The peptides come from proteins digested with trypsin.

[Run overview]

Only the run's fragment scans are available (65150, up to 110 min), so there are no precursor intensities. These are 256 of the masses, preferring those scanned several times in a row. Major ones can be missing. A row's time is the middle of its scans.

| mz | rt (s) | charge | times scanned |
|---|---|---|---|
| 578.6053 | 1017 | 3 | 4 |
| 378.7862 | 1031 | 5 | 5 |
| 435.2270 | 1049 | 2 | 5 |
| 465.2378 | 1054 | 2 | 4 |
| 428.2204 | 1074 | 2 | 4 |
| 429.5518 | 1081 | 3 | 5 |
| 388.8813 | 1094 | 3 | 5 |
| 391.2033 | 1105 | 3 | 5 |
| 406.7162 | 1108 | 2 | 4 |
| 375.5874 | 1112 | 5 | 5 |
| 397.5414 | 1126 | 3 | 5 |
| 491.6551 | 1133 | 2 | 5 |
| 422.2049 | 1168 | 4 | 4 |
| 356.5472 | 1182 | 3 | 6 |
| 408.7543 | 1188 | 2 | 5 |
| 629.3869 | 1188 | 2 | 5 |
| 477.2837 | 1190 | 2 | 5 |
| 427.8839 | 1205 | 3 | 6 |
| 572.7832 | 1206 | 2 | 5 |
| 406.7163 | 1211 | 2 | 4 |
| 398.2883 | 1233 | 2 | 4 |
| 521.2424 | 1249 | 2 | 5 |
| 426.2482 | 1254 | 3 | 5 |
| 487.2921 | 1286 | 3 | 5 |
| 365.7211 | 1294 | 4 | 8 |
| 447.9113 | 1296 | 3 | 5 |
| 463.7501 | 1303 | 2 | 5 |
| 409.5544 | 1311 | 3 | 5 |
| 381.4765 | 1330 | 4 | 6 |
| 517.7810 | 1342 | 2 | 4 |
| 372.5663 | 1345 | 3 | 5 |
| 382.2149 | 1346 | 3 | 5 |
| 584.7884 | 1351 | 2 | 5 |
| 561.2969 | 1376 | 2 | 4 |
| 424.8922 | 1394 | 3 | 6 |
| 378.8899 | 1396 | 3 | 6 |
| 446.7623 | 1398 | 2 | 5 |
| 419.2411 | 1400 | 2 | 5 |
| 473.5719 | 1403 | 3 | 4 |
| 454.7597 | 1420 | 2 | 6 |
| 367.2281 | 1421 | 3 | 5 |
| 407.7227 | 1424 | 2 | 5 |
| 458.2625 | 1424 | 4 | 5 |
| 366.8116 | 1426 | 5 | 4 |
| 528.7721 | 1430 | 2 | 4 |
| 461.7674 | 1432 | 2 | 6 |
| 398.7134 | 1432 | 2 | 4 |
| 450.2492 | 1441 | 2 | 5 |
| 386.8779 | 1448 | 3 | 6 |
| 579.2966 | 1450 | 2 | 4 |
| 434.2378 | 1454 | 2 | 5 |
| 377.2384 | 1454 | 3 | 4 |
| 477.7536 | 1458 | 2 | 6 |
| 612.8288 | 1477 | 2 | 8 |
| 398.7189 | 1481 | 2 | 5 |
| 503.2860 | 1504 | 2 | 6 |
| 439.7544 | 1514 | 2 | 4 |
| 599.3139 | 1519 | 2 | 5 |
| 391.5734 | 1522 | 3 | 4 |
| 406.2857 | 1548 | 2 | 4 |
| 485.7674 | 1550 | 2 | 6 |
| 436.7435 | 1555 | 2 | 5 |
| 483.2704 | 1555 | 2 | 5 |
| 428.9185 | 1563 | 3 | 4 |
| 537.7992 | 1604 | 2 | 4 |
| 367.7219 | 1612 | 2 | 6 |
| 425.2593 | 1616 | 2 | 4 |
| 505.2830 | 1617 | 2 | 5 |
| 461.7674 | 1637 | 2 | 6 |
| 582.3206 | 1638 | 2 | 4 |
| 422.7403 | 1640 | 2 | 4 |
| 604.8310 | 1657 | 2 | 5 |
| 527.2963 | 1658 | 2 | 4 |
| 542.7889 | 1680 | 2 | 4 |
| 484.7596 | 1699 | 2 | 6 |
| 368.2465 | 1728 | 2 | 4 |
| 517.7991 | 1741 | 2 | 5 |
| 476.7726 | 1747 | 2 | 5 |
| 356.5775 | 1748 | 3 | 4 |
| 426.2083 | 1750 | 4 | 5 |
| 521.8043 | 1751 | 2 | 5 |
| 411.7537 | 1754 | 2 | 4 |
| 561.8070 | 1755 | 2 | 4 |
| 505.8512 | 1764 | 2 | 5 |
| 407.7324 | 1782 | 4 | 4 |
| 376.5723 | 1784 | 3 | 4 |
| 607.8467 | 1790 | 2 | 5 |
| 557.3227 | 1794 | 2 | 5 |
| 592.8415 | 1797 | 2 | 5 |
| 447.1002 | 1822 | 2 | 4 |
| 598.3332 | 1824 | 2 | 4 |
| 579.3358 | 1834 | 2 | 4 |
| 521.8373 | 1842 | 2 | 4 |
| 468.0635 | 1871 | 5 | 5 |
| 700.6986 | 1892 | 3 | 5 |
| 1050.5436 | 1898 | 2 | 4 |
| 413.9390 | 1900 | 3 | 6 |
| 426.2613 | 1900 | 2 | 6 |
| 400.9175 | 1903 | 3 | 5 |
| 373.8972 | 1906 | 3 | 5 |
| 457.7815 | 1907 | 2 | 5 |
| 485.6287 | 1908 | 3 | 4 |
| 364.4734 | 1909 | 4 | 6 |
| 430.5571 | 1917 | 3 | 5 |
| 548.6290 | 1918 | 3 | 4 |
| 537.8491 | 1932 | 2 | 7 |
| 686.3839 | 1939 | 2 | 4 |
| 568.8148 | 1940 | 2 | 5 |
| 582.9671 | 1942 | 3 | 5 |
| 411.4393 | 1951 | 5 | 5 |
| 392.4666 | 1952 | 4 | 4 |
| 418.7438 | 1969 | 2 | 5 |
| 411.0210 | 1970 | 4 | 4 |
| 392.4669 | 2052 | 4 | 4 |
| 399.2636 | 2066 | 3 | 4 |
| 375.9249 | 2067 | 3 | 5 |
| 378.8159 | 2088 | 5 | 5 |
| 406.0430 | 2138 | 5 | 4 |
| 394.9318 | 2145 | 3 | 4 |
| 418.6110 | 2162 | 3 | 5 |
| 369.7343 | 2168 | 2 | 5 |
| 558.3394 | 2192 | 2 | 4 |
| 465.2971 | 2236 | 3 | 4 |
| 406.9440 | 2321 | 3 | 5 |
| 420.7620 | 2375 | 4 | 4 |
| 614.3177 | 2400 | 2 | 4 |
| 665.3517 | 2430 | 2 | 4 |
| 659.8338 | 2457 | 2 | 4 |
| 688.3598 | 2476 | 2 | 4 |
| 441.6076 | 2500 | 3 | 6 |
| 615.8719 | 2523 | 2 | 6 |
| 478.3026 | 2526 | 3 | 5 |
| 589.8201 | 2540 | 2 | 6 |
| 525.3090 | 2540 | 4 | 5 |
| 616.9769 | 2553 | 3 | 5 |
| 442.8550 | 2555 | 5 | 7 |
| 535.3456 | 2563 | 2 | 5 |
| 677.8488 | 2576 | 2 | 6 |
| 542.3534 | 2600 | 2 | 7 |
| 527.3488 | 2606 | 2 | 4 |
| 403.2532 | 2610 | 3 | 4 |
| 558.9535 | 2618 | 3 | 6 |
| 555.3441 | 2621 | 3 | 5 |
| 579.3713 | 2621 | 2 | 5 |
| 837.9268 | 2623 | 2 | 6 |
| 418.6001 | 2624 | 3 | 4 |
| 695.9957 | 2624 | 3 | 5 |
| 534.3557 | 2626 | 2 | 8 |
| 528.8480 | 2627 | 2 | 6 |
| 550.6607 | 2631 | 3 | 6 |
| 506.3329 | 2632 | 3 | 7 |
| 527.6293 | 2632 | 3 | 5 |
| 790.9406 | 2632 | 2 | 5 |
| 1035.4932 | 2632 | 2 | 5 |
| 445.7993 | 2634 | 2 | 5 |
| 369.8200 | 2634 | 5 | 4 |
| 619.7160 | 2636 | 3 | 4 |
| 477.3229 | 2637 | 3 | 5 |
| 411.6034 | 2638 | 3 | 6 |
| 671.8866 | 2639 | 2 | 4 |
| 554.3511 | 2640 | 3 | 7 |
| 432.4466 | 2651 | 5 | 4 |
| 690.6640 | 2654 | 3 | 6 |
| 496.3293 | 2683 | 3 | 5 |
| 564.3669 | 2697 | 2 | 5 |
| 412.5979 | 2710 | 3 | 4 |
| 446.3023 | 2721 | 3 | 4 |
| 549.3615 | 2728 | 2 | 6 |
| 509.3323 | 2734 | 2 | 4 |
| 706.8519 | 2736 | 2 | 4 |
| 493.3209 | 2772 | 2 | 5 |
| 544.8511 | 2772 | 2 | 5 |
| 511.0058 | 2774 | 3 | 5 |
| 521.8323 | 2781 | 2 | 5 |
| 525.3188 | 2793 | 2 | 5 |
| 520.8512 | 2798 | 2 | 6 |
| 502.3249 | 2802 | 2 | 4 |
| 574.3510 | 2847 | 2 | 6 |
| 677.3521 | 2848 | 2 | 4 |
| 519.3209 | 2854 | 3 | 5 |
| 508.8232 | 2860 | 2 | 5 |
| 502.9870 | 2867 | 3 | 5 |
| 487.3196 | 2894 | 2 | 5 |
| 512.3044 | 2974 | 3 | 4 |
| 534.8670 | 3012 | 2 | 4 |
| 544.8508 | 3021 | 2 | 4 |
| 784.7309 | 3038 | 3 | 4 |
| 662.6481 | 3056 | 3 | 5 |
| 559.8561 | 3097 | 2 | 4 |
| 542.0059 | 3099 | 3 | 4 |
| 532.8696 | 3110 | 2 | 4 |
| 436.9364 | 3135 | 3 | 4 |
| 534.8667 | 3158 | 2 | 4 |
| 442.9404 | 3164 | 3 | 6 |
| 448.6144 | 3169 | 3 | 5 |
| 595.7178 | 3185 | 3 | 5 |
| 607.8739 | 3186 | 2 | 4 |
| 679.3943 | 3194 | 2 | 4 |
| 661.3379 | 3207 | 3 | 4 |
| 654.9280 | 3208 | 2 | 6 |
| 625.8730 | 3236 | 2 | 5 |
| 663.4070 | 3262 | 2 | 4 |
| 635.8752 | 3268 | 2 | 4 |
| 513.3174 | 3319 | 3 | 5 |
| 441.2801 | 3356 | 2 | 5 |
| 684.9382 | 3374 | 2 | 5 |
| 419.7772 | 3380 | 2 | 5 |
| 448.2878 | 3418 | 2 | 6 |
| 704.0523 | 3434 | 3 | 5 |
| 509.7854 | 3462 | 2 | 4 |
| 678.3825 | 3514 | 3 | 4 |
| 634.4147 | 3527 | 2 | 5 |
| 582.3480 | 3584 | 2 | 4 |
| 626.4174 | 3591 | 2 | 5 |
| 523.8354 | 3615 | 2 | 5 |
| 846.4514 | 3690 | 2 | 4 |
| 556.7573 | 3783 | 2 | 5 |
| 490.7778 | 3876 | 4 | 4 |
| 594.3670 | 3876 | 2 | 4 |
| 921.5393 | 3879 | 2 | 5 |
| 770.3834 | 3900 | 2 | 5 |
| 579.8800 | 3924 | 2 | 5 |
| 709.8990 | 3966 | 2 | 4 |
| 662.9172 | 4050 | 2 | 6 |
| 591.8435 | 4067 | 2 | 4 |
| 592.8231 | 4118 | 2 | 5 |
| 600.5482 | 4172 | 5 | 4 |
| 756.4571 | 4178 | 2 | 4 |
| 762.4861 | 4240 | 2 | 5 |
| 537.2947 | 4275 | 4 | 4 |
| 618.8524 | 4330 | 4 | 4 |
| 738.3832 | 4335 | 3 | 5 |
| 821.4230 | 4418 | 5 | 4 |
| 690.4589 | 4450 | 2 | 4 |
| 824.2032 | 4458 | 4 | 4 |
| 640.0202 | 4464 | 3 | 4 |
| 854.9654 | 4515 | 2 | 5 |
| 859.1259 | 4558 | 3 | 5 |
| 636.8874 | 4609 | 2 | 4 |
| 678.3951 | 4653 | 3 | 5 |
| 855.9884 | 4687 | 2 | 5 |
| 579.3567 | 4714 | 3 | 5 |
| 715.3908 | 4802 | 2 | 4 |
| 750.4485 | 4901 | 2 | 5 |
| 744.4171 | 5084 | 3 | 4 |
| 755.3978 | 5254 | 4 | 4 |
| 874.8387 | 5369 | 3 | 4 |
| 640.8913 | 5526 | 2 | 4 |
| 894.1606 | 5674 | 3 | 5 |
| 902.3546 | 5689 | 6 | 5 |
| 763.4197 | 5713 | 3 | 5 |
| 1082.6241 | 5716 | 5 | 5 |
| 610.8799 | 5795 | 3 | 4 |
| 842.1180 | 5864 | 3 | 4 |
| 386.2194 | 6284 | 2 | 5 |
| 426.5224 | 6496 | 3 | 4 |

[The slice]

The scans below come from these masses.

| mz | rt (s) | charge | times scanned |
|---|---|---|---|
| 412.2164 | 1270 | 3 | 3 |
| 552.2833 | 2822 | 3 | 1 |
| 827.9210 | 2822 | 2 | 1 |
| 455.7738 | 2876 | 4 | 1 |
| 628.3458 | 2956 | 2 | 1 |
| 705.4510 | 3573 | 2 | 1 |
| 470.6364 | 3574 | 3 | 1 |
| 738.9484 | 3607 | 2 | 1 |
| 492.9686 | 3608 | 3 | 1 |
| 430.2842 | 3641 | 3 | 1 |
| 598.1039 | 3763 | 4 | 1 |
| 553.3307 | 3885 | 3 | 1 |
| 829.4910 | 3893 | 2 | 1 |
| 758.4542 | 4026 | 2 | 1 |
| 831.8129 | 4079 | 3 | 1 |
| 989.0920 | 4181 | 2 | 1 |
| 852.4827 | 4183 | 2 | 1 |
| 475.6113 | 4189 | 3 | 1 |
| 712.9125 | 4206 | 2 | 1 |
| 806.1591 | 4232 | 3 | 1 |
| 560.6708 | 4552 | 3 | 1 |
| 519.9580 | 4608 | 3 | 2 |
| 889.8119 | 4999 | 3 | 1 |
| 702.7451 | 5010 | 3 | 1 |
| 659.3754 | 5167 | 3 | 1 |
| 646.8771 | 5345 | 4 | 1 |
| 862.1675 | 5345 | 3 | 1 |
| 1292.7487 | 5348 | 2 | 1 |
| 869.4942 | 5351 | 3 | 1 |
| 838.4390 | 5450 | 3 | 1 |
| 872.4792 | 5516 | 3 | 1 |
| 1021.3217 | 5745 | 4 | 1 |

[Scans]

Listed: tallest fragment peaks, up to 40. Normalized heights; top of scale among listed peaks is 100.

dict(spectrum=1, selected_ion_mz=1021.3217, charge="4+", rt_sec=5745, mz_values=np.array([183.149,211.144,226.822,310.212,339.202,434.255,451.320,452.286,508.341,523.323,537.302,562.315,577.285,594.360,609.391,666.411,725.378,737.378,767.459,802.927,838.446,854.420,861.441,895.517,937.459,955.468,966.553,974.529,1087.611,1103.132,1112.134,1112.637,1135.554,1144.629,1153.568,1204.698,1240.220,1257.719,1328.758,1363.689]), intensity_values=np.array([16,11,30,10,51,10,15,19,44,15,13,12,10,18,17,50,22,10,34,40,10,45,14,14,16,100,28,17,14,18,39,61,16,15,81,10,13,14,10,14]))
Matches: {"(tmtpro)-EAGYETPTPIQLAAIPVILEGHDLLGIAQTGTGK(tmtpro)": "probable, 90%"}
Annotation: y1+ +K(tmtpro) 451.320, y2+ +G 508.341, y3+ +T 609.391, y4+ +G 666.411, y5+ +T 767.459, y6+ +Q 895.517, y7+ +A 966.553, y19++ 1112.134, b1+ +(tmtpro)-E 434.255, b3+ +AG 562.315, b4+ +Y 725.378, b5+ +E 854.420, b6+ +T 955.468, b8+ +PT 1153.568, y19-H2O++ 1103.132, b6-H2O+ 937.459, b8-H2O+ 1135.554, int. PI-CO 183.149, int. PI 211.144, int. IPV 310.212, int. PIQ 339.202, int. PIQL 452.286, int. PIQLA 523.323, int. PTPIQ 537.302, int. PIQLAA 594.360, y19++ iso1 1112.637

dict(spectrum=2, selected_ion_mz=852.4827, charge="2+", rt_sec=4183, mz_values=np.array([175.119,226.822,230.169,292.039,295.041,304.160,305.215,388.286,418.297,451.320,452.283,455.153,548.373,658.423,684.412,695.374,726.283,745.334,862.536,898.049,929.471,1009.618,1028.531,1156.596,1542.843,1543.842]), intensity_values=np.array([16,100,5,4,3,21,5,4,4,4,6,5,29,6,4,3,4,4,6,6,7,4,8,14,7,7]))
Matches: {"(tmtpro)-FGEGFSVQPK(tmtpro)": "confident, 99%"}
Annotation: y1+ +K(tmtpro) 451.320, y2+ +P 548.373, y5+ +SVQ 862.536, b1+ +(tmtpro)-F 452.283, b4+ +GEG 695.374, b6+ +FS 929.471, b7+ +V 1028.531, b8+ +Q 1156.596, y3-H2O+ 658.423, whole tag 305.215

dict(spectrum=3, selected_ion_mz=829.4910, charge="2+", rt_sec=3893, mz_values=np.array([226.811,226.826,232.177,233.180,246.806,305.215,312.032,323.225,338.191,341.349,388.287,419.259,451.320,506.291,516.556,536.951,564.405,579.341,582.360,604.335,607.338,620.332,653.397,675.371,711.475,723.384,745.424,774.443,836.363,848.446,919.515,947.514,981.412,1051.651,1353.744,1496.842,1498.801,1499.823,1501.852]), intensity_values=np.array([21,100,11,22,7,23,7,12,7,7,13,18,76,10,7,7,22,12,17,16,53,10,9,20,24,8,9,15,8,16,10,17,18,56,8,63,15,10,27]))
Matches: {"(tmtpro)-NSTPSGVFLK(tmtpro)": "confident, 99%"}
Annotation: y1+ +K(tmtpro) 451.320, y2+ +L 564.405, y3+ +F 711.475, y7+ 1051.651, b1+ +(tmtpro)-N 419.259, b2+ +S 506.291, b3+ +T 607.338, b6+ +PSG 848.446, b7+ +V 947.514, a3+ 579.341, a7+ 919.515, whole tag 305.215

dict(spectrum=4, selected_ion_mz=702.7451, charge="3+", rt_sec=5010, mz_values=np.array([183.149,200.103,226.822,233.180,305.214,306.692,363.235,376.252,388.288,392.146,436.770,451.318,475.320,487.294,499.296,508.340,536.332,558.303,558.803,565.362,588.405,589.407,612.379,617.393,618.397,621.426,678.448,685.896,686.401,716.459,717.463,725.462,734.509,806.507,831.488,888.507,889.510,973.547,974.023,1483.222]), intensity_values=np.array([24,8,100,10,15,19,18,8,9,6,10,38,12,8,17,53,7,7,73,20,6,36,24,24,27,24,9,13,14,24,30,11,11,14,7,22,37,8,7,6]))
Matches: {"(tmtpro)-GHLIFEDIAGAINK(tmtpro)": "confident, 99%"}
Annotation: y1+ +K(tmtpro) 451.318, y2+ +N 565.362, y3+ +I 678.448, y5+ +GA 806.507, b2+ +(tmtpro)-GH 499.296, b3+ +L 612.379, b3++ 306.692, b4+ +I 725.462, b4++ 363.235, b5++ +F 436.770, b7++ +ED 558.803, int. AGA 200.103, int. FED 392.146, whole tag 305.214

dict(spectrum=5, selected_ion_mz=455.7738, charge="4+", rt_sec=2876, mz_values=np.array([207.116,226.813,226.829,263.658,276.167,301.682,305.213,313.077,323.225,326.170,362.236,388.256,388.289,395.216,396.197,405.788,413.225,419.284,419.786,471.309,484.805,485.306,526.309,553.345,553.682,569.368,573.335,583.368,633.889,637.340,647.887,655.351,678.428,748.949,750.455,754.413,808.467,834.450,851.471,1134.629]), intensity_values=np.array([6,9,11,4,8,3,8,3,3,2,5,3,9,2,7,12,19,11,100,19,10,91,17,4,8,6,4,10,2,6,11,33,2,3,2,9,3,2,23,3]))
Matches: {"(tmtpro)-TK(tmtpro)MPVEIHTR": "confident, 99%"}
Annotation: y2+ +TR 276.167, y3+ +H 413.225, y3++ 207.116, y4+ +I 526.309, y4++ 263.658, y5+ +E 655.351, y6+ +V 754.413, y7+ +P 851.471, b2++ +(tmtpro)-TK(tmtpro) 419.786, b3++ +M 485.306, b5++ +PV 583.368, b6++ +E 647.887, y3-H2O+ 395.216, y3-NH3+ 396.197, y5-H2O+ 637.340, y7-NH3+ 834.450, int. PVE 326.170, whole tag 305.213

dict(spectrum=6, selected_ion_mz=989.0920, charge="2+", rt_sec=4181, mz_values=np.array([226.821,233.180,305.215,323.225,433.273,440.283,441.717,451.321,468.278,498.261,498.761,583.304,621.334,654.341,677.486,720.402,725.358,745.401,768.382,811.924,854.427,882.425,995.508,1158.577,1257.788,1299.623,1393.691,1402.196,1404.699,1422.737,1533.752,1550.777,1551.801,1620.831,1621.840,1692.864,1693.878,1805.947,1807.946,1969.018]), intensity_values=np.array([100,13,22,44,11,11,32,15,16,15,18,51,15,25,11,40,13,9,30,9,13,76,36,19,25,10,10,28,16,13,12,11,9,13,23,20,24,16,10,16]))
Matches: {"(tmtpro)-QMGVPQGQGIIIK(tmtpro)": "probable, 90%"}
Annotation: y1+ +K(tmtpro) 451.321, y3+ +II 677.486, y9+ 1257.788, b1+ +(tmtpro)-Q 433.273, b3+ +MG 621.334, b4+ +V 720.402, whole tag 305.215

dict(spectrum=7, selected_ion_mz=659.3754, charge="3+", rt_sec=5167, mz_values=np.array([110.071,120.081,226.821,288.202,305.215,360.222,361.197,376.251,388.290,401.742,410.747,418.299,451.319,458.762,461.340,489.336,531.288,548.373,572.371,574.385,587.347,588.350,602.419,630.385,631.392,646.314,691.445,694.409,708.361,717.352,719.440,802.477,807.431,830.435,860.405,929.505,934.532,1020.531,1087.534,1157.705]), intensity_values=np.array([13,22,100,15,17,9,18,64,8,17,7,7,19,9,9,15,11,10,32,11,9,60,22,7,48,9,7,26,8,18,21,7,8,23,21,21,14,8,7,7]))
Matches: {"(tmtpro)-GPIFTNIVLADEINR": "confident, 99%"}
Annotation: y4+ 531.288, y5+ +D 646.314, y6+ +A 717.352, y7+ +L 830.435, y8+ +V 929.505, b3+ +(tmtpro)-GPI 572.371, b4+ +F 719.440, b6+ +TN 934.532, b5-H2O+ 802.477, a4+ 691.445, imm F 120.081, whole tag 305.215

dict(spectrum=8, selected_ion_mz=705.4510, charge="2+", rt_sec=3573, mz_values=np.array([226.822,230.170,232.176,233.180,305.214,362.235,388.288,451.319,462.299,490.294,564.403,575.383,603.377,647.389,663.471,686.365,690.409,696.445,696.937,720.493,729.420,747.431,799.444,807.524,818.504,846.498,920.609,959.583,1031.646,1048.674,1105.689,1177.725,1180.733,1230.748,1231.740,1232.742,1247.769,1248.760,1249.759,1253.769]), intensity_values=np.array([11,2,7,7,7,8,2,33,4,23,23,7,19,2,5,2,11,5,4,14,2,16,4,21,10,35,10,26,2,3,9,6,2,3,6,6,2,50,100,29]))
Matches: {"(tmtpro)-GQLSGVIK(tmtpro)": "confident, 99%"}
Annotation: y1+ +K(tmtpro) 451.319, y2+ +I 564.403, y3+ +V 663.471, y4+ +G 720.493, y5+ +S 807.524, y6+ +L 920.609, y7+ +Q 1048.674, b1+ +(tmtpro)-G 362.235, b2+ +Q 490.294, b3+ +L 603.377, b4+ +S 690.409, b5+ +G 747.431, b6+ +V 846.498, b7+ +I 959.583, y7-NH3+ 1031.646, b5-H2O+ 729.420, a2+ 462.299, a3+ 575.383, a6+ 818.504, prec-H2O++ 696.445, prec-NH3++ 696.937, whole tag 305.214

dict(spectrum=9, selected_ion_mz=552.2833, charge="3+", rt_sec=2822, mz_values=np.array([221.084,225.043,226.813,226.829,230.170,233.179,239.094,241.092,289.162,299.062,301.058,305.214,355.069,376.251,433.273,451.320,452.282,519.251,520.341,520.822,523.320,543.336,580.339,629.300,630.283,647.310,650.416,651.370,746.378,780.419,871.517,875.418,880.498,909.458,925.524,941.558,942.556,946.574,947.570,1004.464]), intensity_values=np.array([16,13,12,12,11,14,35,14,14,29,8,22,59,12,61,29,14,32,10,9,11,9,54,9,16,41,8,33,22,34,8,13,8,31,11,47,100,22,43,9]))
Matches: {"(tmtpro)-QFAEEVQTENR": "confident, 99%"}
Annotation: y2+ +NR 289.162, y4+ +TE 519.251, y5+ +Q 647.310, y6+ +V 746.378, y7+ +E 875.418, y8+ +E 1004.464, b1+ +(tmtpro)-Q 433.273, b2+ +F 580.339, b4+ +AE 780.419, b5+ +E 909.458, y5-H2O+ 629.300, y5-NH3+ 630.283, whole tag 305.214

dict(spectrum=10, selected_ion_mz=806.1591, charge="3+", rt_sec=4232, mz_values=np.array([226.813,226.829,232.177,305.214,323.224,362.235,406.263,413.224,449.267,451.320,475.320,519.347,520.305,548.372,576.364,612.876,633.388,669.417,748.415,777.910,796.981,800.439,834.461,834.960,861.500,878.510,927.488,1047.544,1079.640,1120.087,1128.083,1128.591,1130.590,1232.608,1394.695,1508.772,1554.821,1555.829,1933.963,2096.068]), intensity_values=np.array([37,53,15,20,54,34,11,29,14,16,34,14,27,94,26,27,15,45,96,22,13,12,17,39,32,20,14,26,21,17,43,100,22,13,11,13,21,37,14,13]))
Matches: {"(tmtpro)-TGETVK(tmtpro)IPSAYIPK(tmtpro)": "confident, 99%"}
Annotation: y1+ +K(tmtpro) 451.320, y2+ +P 548.372, y7+ 1079.640, b1+ +(tmtpro)-T 406.263, b6++ 612.876, b7++ +I 669.417, b10++ +PSA 796.981, b11++ +Y 878.510, whole tag 305.214

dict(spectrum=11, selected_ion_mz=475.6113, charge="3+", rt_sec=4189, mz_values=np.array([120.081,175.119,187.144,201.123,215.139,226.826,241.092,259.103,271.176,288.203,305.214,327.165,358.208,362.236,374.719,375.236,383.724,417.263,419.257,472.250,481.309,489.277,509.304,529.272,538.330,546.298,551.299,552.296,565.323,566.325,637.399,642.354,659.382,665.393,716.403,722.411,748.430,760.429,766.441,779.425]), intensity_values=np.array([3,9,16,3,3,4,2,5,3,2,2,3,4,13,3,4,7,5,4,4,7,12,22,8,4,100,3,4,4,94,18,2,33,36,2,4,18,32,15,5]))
Matches: {"(tmtpro)-GFGVTLGNSLR": "confident, 99%"}
Annotation: y1+ +R 175.119, y2+ +L 288.203, y3+ +S 375.236, y4+ +N 489.277, y5+ +G 546.298, y6+ +L 659.382, y7+ +T 760.429, b1+ +(tmtpro)-G 362.236, b2+ +F 509.304, b3+ +G 566.325, b4+ +V 665.393, b5+ +T 766.441, y2-NH3+ 271.176, y3-NH3+ 358.208, y4-NH3+ 472.250, y5-NH3+ 529.272, y6-NH3+ 642.354, b5-H2O+ 748.430, a2+ 481.309, a3+ 538.330, a4+ 637.399, int. TL-CO 187.144, int. VT 201.123, int. TL 215.139, int. GNS-H2O 241.092, int. GNS 259.103, imm F 120.081, whole tag 305.214

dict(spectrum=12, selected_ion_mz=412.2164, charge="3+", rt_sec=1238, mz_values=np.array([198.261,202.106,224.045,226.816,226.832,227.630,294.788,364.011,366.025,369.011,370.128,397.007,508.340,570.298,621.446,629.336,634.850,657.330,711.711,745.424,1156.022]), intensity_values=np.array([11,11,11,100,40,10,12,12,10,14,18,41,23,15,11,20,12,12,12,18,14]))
Matches: no reliable match

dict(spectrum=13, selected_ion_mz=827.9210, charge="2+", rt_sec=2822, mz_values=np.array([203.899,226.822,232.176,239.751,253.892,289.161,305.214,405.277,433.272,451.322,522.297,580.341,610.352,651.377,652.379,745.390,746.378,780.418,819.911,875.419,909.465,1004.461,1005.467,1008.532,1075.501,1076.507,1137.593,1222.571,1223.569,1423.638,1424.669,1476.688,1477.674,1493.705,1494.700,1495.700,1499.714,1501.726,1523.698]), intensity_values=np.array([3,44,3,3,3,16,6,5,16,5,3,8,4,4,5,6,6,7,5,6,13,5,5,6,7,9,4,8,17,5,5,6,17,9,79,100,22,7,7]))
The same neutral mass as scan 9, at another charge and at about the same time. The peaks in common include that scan's b1+, b2+, b4+, b5+, y2+, y6+, y7+ and y8+.
Matches: {"(tmtpro)-QFAEEVQTENR": "confident, 99%"}
Annotation: y2+ +NR 289.161, y6+ 746.378, y7+ +E 875.419, y8+ +E 1004.461, y9+ +A 1075.501, y10+ +F 1222.571, b1+ +(tmtpro)-Q 433.272, b2+ +F 580.341, b3+ +A 651.377, b4+ +E 780.418, b5+ +E 909.465, b6+ +V 1008.532, a1+ 405.277, whole tag 305.214, y8+ iso1 1005.467

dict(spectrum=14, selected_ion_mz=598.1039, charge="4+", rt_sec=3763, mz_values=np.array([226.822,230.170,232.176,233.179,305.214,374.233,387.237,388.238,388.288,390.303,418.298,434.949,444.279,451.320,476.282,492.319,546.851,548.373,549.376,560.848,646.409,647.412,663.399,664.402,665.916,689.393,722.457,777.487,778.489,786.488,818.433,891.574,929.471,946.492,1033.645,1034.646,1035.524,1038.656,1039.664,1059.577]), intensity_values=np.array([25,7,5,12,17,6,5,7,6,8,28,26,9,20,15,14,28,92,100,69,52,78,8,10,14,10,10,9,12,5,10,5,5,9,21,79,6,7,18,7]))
Matches: {"(tmtpro)-LVVRPNHPLLQENVTLSR": "probable, 90%"}
Annotation: y4+ 476.282, y6+ +NV 689.393, y7+ +E 818.433, y8+ +Q 946.492, y9+ +L 1059.577, b1+ +(tmtpro)-L 418.298, b6++ 492.319, b7++ +H 560.848, b7+++ 374.233, b9++ +PL 665.916, b9+++ 444.279, b10++ +L 722.457, b11++ +Q 786.488, y8-NH3+ 929.471, b11-H2O++ 777.487, a1+ 390.303, whole tag 305.214

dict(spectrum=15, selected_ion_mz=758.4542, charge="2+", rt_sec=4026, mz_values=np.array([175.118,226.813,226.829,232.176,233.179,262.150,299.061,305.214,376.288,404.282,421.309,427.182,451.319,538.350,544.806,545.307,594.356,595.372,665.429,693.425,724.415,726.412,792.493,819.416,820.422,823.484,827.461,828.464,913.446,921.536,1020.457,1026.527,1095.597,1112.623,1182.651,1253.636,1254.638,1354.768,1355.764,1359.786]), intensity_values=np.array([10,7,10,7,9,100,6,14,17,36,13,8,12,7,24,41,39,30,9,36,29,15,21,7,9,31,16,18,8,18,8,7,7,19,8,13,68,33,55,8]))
Matches: {"(tmtpro)-VW(kyn)VVEGSK(tmtpro)": "probable, 90%"}
Annotation: y1+ +K(tmtpro) 451.319, y2+ +S 538.350, y3+ +G 595.372, y4+ +E 724.415, y5+ +V 823.484, y7+ +W(kyn)V 1112.623, b1+ +(tmtpro)-V 404.282, b2+ +W(kyn) 594.356, b3+ +V 693.425, b4+ +V 792.493, b5+ +E 921.536, y7-NH3+ 1095.597, a1+ 376.288, a3+ 665.429, whole tag 305.214

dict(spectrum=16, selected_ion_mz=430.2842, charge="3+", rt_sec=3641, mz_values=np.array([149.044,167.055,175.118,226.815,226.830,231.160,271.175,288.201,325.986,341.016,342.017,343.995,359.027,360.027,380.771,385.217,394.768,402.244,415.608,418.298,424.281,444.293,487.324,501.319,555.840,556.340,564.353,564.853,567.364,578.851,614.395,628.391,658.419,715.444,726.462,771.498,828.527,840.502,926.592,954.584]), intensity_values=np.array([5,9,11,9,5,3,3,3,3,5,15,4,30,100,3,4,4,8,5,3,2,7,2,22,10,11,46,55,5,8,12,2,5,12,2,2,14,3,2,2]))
Matches: {"(tmtpro)-RLTLVNLR": "confident, 99%"}
Annotation: y1+ +R 175.118, y2+ +L 288.201, y3+ +N 402.244, y5+ +LV 614.395, y6+ +T 715.444, y7+ +L 828.527, b1++ +(tmtpro)-R 231.160, b4++ +LTL 394.768, y2-NH3+ 271.175, y3-NH3+ 385.217, b3-NH3+ 658.419, b4-NH3+ 771.498, prec-H2O+++ 424.281

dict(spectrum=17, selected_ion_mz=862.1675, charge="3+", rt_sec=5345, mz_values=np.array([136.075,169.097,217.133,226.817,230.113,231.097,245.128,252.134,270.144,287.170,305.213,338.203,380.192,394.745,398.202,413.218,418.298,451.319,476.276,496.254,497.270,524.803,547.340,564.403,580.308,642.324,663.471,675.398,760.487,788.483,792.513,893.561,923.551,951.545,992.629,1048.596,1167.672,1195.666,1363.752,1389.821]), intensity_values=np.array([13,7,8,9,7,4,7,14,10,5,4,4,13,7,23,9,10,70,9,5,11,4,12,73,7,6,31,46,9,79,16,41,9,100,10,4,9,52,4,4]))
Matches: {"(tmtpro)-LEQIYPFPATQVTEVLK(tmtpro)": "confident, 99%"}
Annotation: y1+ +K(tmtpro) 451.319, y2+ +L 564.403, y3+ +V 663.471, y4+ +E 792.513, y5+ +T 893.561, y6+ +V 992.629, y10+ 1389.821, b1+ +(tmtpro)-L 418.298, b2+ +E 547.340, b3+ +Q 675.398, b4+ +I 788.483, b5+ +Y 951.545, b6+ +P 1048.596, b7+ +F 1195.666, b9+ +PA 1363.752, a4+ 760.487, a5+ 923.551, a7+ 1167.672, int. PA 169.097, int. PF-CO 217.133, int. TQ 230.113, int. TE 231.097, int. PF 245.128, int. PAT-H2O 252.134, int. PAT 270.144, int. PATQ 398.202, int. PFPA 413.218, int. PATQV 497.270, int. PFPATQ 642.324, imm Y 136.075, whole tag 305.213

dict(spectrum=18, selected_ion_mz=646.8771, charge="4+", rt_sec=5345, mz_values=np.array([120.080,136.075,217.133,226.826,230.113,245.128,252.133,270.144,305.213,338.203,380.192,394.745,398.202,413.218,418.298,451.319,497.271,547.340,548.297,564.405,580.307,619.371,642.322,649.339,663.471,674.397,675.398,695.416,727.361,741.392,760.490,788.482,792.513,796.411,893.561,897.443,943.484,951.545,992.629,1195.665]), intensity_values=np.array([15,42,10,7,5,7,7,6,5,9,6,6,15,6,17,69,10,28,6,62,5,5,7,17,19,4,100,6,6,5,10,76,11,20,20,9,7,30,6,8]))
Same neutral mass as scan 17, at another charge and at about the same time. Recurring here: scan 17's b5+, b7+, y1+, y2+, y3+, y4+, y5+ and y6+.
Matches: {"(tmtpro)-LEQIYPFPATQVTEVLK(tmtpro)": "confident, 99%"}
Annotation: y1+ +K(tmtpro) 451.319, y2+ +L 564.405, y3+ +V 663.471, y4+ +E 792.513, y5+ +T 893.561, y6+ +V 992.629, y10++ 695.416, b1+ +(tmtpro)-L 418.298, b2+ +E 547.340, b3+ +Q 675.398, b4+ +I 788.482, b5+ +Y 951.545, b7+ +PF 1195.665, a4+ 760.490, int. PF-CO 217.133, int. TQ 230.113, int. PF 245.128, int. PAT-H2O 252.133, int. PAT 270.144, int. PATQ 398.202, int. PFPA 413.218, int. PATQV 497.271, int. PFPATQ 642.322, imm F 120.080, imm Y 136.075, whole tag 305.213

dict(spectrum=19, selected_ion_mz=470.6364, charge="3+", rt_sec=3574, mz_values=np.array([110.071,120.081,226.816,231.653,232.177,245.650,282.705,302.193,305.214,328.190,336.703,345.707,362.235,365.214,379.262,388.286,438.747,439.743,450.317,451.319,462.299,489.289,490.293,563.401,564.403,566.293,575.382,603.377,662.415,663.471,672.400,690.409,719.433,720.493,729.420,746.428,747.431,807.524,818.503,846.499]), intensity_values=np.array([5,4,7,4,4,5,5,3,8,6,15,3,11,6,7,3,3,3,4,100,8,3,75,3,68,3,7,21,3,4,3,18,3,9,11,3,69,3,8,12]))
Same neutral mass as scan 8, at another charge and at about the same time. The peaks in common include that scan's b4+, b5+, b6+, y1+, y2+, y3+, y4+ and y5+.
Matches: {"(tmtpro)-GQLSGVIK(tmtpro)": "confident, 99%"}
Annotation: y1+ +K(tmtpro) 451.319, y2+ +I 564.403, y2++ 282.705, y3+ +V 663.471, y4+ +G 720.493, y5+ +S 807.524, b1+ +(tmtpro)-G 362.235, b2+ +Q 490.293, b3+ +L 603.377, b4+ +S 690.409, b5+ +G 747.431, b6+ +V 846.499, b4-H2O+ 672.400, b5-H2O+ 729.420, a2+ 462.299, a3+ 575.382, a4+ 662.415, a5+ 719.433, a6+ 818.503, whole tag 305.214

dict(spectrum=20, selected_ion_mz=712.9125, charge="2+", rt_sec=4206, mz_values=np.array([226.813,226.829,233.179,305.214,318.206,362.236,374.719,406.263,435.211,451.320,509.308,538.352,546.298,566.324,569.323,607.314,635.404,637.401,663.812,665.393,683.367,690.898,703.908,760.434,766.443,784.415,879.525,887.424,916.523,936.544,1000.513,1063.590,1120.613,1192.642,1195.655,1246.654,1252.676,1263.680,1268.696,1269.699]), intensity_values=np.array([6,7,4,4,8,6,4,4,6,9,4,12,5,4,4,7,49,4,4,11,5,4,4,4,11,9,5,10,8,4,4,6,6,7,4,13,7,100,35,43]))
Same neutral mass as scan 11, in a different charge state and at about the same time. Shared peaks include that scan's b1+, b2+, b3+, b4+, b5+, y5+ and y7+.
Matches: {"(tmtpro)-GFGVTLGNSLR": "confident, 99%"}
Annotation: y5+ 546.298, y7+ +TL 760.434, y9+ +GV 916.523, y10+ +F 1063.590, b1+ +(tmtpro)-G 362.236, b2+ +F 509.308, b3+ +G 566.324, b4+ +V 665.393, b5+ +T 766.443, b6+ +L 879.525, b7+ +G 936.544, a4+ 637.401, prec-H2O++ 703.908, whole tag 305.214

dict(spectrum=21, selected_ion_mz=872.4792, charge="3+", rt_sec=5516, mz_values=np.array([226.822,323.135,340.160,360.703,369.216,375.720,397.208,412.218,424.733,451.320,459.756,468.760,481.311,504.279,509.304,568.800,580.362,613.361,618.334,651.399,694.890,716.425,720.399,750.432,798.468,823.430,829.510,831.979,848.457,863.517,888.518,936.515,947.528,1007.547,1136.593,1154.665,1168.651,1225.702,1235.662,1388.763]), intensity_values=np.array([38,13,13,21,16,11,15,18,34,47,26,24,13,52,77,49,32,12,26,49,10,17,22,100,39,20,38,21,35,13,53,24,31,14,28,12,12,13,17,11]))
Matches: {"(tmtpro)-MTQGTLAEVFGELALPSDK(tmtpro)": "confident, 99%"}
Annotation: y1+ +K(tmtpro) 451.320, y4+ +PSD 750.432, y4++ 375.720, y5+ +L 863.517, y15++ 947.528, b5+ 823.430, b6+ +L 936.515, b7+ +A 1007.547, b8+ +E 1136.593, b9+ +V 1235.662, a2+ 509.304, int. ALPS 369.216
Likely also present: (tmtpro)-GFPNQVPADK(tmtpro)IPVEAYILQFAEK(tmtpro) (4+, m/z 872.50): y2+ 580.362, y3+ 651.399, b4+ 720.399, y4+ 798.468, b5+ 848.457

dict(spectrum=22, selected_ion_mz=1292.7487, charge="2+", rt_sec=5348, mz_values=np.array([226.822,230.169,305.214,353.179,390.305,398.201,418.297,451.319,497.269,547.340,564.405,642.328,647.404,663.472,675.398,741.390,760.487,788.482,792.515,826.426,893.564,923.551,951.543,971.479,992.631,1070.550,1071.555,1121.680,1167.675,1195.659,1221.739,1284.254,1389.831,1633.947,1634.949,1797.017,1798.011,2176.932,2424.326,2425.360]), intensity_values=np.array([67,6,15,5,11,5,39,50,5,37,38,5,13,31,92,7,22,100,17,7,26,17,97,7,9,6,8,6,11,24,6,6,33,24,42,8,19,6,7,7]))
The same neutral mass as scan 17, in a different charge state and at about the same time. Shared peaks include that scan's b7+, y1+, y2+, y3+, y4+, y5+, y6+ and y10+.
Matches: {"(tmtpro)-LEQIYPFPATQVTEVLK(tmtpro)": "confident, 99%"}
Annotation: y1+ +K(tmtpro) 451.319, y2+ +L 564.405, y3+ +V 663.472, y4+ +E 792.515, y5+ +T 893.564, y6+ +V 992.631, y8+ +TQ 1221.739, y10+ +PA 1389.831, y12+ +PF 1633.947, y13+ +Y 1797.017, b1+ +(tmtpro)-L 418.297, b2+ +E 547.340, b3+ +Q 675.398, b4+ +I 788.482, b5+ +Y 951.543, b7+ +PF 1195.659, a1+ 390.305, a3+ 647.404, a4+ 760.487, a5+ 923.551, a7+ 1167.675, int. PATQ 398.201, int. PATQV 497.269, int. PFPATQ 642.328, whole tag 305.214, y12+ iso1 1634.949

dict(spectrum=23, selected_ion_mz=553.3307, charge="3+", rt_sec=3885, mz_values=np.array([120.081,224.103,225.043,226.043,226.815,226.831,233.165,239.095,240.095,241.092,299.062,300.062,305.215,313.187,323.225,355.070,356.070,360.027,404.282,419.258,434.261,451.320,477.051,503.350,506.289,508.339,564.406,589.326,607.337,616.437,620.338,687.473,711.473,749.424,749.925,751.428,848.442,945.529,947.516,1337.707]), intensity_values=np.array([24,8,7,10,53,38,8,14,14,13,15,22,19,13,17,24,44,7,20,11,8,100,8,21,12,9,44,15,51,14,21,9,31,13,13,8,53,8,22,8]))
Same neutral mass as scan 3, in a different charge state and at about the same time. The peaks in common include scan 3's b1+, b2+, b3+, b6+, b7+, y1+, y2+ and y3+.
Matches: {"(tmtpro)-NSTPSGVFLK(tmtpro)": "confident, 99%"}
Annotation: y1+ +K(tmtpro) 451.320, y2+ +L 564.406, y3+ +F 711.473, b1+ +(tmtpro)-N 419.258, b2+ +S 506.289, b3+ +T 607.337, b6+ +PSG 848.442, b7+ +V 947.516, b3-H2O+ 589.326, imm F 120.081, whole tag 305.215

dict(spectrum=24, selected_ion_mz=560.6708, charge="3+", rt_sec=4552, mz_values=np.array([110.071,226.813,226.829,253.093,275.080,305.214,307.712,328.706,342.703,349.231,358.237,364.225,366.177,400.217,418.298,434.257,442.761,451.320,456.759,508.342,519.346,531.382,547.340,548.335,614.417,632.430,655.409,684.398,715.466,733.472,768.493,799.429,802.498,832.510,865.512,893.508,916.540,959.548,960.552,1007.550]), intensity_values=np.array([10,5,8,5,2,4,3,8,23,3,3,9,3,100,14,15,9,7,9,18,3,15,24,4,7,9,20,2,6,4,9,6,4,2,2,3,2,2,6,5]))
Matches: {"(tmtpro)-EIHDILFGK(tmtpro)": "confident, 99%"}
Annotation: y1+ +K(tmtpro) 451.320, y2+ +G 508.342, y3+ +F 655.409, y4+ +L 768.493, b1+ +(tmtpro)-E 434.257, b2+ +I 547.340, b3+ +H 684.398, b3++ 342.703, b4+ +D 799.429, b4++ 400.217, b5++ +I 456.759, a2+ 519.346, int. HD 253.093, int. IHD 366.177, imm H 110.071, whole tag 305.214

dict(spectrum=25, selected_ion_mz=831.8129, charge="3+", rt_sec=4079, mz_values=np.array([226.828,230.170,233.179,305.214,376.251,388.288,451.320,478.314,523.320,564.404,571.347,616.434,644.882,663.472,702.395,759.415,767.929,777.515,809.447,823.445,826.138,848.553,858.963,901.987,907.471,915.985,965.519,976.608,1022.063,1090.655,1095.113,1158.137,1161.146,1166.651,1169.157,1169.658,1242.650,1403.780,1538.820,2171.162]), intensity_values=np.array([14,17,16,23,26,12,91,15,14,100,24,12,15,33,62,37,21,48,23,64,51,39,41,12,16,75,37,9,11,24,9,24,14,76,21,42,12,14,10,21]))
Matches: {"(tmtpro)-AFK(tmtpro)GEFDNQANVLK(tmtpro)": "confident, 99%"}
Annotation: y1+ +K(tmtpro) 451.320, y2+ +L 564.404, y3+ +V 663.472, y4+ +N 777.515, y5+ +A 848.553, y6+ +Q 976.608, y7+ +N 1090.655, y11+ 1538.820, b1+ +(tmtpro)-A 376.251, b2+ +F 523.320, b3++ +K(tmtpro) 478.314, b5++ +GE 571.347, b6++ +F 644.882, b7+ +D 1403.780, b7++ 702.395, b8++ +N 759.415, b9++ +Q 823.445, b10++ +A 858.963, b11++ +N 915.985, b12++ +V 965.519, b13++ +L 1022.063, b11-NH3++ 907.471, prec-NH3+++ 826.138, whole tag 305.214

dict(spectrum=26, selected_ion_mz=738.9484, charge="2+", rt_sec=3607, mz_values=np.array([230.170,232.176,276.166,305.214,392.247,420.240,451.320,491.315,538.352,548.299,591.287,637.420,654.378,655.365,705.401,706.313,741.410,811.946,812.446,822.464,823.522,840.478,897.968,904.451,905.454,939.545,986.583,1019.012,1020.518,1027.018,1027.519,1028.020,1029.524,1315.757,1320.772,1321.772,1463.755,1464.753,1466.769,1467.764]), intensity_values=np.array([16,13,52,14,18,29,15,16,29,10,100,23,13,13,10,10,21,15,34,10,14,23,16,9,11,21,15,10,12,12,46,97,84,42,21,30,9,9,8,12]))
Matches: {"(tmtpro)-SVYSVVSK(tmtpro)": "confident, 99%"}
Annotation: y1+ +K(tmtpro) 451.320, y2+ +S 538.352, y3+ +V 637.420, y5+ +SV 823.522, y6+ +Y 986.583, b1+ +(tmtpro)-S 392.247, b2+ +V 491.315, b3+ +Y 654.378, b4+ +S 741.410, b5+ +V 840.478, b6+ +V 939.545, b5-H2O+ 822.464, whole tag 305.214

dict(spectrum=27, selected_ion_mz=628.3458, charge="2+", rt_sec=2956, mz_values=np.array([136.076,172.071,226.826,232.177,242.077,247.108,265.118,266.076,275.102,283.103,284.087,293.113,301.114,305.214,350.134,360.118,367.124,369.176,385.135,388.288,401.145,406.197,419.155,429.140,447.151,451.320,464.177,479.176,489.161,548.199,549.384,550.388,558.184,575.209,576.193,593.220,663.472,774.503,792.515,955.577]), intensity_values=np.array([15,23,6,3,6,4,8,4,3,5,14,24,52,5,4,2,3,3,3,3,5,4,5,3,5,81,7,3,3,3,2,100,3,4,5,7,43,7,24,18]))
Matches: {"NGEYEIVK(tmtpro)": "confident, 99%"}
Annotation: y1+ +K(tmtpro) 451.320, y2+ +V 550.388, y3+ +I 663.472, y4+ +E 792.515, y5+ +Y 955.577, b2+ +NG 172.071, b3+ +E 301.114, b4+ +Y 464.177, b5+ +E 593.220, y4-H2O+ 774.503, b3-H2O+ 283.103, b3-NH3+ 284.087, b4-NH3+ 447.151, b5-H2O+ 575.209, b5-NH3+ 576.193, int. EY-CO 265.118, int. EY-H2O 275.102, int. EY 293.113, int. GEY 350.134, int. YEI 406.197, int. GEYE 479.176, imm Y 136.076, whole tag 305.214

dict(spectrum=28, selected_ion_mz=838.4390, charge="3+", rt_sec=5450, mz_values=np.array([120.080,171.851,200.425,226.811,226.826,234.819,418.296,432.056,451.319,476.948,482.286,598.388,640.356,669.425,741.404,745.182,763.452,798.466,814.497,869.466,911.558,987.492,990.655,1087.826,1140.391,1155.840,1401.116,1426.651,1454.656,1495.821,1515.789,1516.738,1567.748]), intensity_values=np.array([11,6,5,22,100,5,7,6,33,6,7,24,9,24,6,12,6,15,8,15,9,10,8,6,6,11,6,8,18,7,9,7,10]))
Matches: not identified

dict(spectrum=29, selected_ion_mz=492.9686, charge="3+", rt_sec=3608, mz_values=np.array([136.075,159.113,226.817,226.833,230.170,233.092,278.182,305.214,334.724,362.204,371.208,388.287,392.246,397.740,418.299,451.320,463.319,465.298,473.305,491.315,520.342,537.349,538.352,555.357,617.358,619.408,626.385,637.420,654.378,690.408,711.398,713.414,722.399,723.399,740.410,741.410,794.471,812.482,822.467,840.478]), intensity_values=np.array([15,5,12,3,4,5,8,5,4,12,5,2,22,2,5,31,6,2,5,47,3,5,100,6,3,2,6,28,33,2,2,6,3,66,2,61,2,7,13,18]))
Same neutral mass as scan 26, at another charge and at about the same time. Shared peaks include scan 26's b1+, b2+, b3+, b4+, b5+, y1+, y2+ and y3+.
Matches: {"(tmtpro)-SVYSVVSK(tmtpro)": "confident, 99%"}
Annotation: y1+ +K(tmtpro) 451.320, y2+ +S 538.352, y3+ +V 637.420, b1+ +(tmtpro)-S 392.246, b2+ +V 491.315, b3+ +Y 654.378, b4+ +S 741.410, b5+ +V 840.478, y2-H2O+ 520.342, y3-H2O+ 619.408, b2-H2O+ 473.305, b4-H2O+ 723.399, b5-H2O+ 822.467, a2+ 463.319, a3+ 626.385, a4+ 713.414, a5+ 812.482, imm Y 136.075, whole tag 305.214

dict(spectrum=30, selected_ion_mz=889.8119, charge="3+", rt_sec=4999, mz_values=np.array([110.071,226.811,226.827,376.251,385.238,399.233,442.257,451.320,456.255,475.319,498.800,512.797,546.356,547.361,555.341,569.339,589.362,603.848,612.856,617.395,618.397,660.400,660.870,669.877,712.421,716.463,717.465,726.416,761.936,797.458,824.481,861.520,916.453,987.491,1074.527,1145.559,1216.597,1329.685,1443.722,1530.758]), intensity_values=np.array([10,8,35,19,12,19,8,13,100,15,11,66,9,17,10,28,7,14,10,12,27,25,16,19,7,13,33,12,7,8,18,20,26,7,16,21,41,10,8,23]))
Matches: {"(tmtpro)-AVNAHNLISNIAASAPVMVEEGR": "confident, 99%"}
Annotation: y8+ 916.453, y9+ +A 987.491, y10+ +S 1074.527, y11+ +A 1145.559, y12+ +A 1216.597, y13+ +I 1329.685, y14+ +N 1443.722, y15+ +S 1530.758, b1+ +(tmtpro)-A 376.251, b2+ +V 475.319, b3+ +N 589.362, b4+ +A 660.400, b5+ +H 797.458, b5++ 399.233, b6++ +N 456.255, b7++ +L 512.797, b8++ +I 569.339, b9++ +S 612.856, b10++ +N 669.877, b11++ +I 726.416, b12++ +A 761.936, b9-H2O++ 603.848, b10-H2O++ 660.870, imm H 110.071

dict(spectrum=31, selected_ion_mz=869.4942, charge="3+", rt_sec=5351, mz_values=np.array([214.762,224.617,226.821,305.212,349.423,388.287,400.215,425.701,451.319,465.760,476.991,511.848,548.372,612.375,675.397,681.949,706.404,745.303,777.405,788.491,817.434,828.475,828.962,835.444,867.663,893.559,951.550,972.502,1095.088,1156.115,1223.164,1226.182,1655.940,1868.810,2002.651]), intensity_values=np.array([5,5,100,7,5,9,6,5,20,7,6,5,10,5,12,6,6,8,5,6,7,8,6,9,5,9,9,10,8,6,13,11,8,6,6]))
Matches: {"(tmtpro)-LEQIYPFPATQVTEVLK(tmtpro) + a sodium ion in place of a proton (+21.982 Da) (site open)": "possible, 40%"}
Annotation: y1+ +K(tmtpro) 451.319, y10++ 706.404, y12+ +PF 1655.940, y12++ 828.475, y16++ 1095.088, b3+ +(tmtpro)-LEQ 675.397, b4+ +I 788.491, b5+ +Y 951.550, whole tag 305.212

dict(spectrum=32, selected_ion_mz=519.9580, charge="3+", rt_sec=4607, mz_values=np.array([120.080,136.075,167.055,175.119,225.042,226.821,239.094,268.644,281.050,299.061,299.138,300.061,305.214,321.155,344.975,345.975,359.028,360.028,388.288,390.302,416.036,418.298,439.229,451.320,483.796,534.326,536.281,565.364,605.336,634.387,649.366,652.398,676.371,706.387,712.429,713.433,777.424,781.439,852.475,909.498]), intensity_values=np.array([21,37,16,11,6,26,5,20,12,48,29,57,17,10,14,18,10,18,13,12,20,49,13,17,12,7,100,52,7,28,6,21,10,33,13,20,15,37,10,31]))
Matches: {"(tmtpro)-LFSEAGLPTYR": "confident, 99%"}
Annotation: y1+ +R 175.119, y3+ +TY 439.229, y4+ +P 536.281, y4++ 268.644, y5+ +L 649.366, y6+ +G 706.387, y7+ +A 777.424, b1+ +(tmtpro)-L 418.298, b2+ +F 565.364, b3+ +S 652.398, b4+ +E 781.439, b5+ +A 852.475, b6+ +G 909.498, y2-NH3+ 321.155, b3-H2O+ 634.387, a1+ 390.302, imm F 120.080, imm Y 136.075, whole tag 305.214

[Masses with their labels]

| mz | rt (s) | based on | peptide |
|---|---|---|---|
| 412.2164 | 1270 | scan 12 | unlabelled |
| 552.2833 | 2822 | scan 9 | (tmtpro)-QFAEEVQTENR |
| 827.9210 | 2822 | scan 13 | (tmtpro)-QFAEEVQTENR |
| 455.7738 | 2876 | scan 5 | (tmtpro)-TK(tmtpro)MPVEIHTR |
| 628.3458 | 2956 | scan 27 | NGEYEIVK(tmtpro) |
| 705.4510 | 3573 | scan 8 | (tmtpro)-GQLSGVIK(tmtpro) |
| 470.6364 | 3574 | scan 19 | (tmtpro)-GQLSGVIK(tmtpro) |
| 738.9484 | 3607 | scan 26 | (tmtpro)-SVYSVVSK(tmtpro) |
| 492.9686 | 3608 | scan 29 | (tmtpro)-SVYSVVSK(tmtpro) |
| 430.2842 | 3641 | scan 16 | (tmtpro)-RLTLVNLR |
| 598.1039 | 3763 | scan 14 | (tmtpro)-LVVRPNHPLLQENVTLSR |
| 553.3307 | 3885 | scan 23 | (tmtpro)-NSTPSGVFLK(tmtpro) |
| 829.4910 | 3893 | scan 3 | (tmtpro)-NSTPSGVFLK(tmtpro) |
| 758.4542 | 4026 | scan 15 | (tmtpro)-VW(kyn)VVEGSK(tmtpro) |
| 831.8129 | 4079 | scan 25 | (tmtpro)-AFK(tmtpro)GEFDNQANVLK(tmtpro) |
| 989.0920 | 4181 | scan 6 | (tmtpro)-QMGVPQGQGIIIK(tmtpro) |
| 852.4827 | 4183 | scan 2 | (tmtpro)-FGEGFSVQPK(tmtpro) |
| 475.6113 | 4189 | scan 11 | (tmtpro)-GFGVTLGNSLR |
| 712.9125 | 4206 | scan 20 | (tmtpro)-GFGVTLGNSLR |
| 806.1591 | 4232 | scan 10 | (tmtpro)-TGETVK(tmtpro)IPSAYIPK(tmtpro) |
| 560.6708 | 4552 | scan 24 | (tmtpro)-EIHDILFGK(tmtpro) |
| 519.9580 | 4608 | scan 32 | (tmtpro)-LFSEAGLPTYR |
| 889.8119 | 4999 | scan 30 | (tmtpro)-AVNAHNLISNIAASAPVMVEEGR |
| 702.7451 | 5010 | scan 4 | (tmtpro)-GHLIFEDIAGAINK(tmtpro) |
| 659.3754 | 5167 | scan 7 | (tmtpro)-GPIFTNIVLADEINR |
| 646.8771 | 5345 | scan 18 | (tmtpro)-LEQIYPFPATQVTEVLK(tmtpro) |
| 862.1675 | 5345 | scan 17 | (tmtpro)-LEQIYPFPATQVTEVLK(tmtpro) |
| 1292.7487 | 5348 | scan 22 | (tmtpro)-LEQIYPFPATQVTEVLK(tmtpro) |
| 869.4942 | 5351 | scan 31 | (tmtpro)-LEQIYPFPATQVTEVLK(tmtpro) and a sodium ion in place of a proton (+21.982 Da), position not fixed by the fragments (only a guess) |
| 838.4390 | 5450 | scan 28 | unlabelled |
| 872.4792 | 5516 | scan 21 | (tmtpro)-MTQGTLAEVFGELALPSDK(tmtpro) |
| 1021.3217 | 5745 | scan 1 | (tmtpro)-EAGYETPTPIQLAAIPVILEGHDLLGIAQTGTGK(tmtpro) |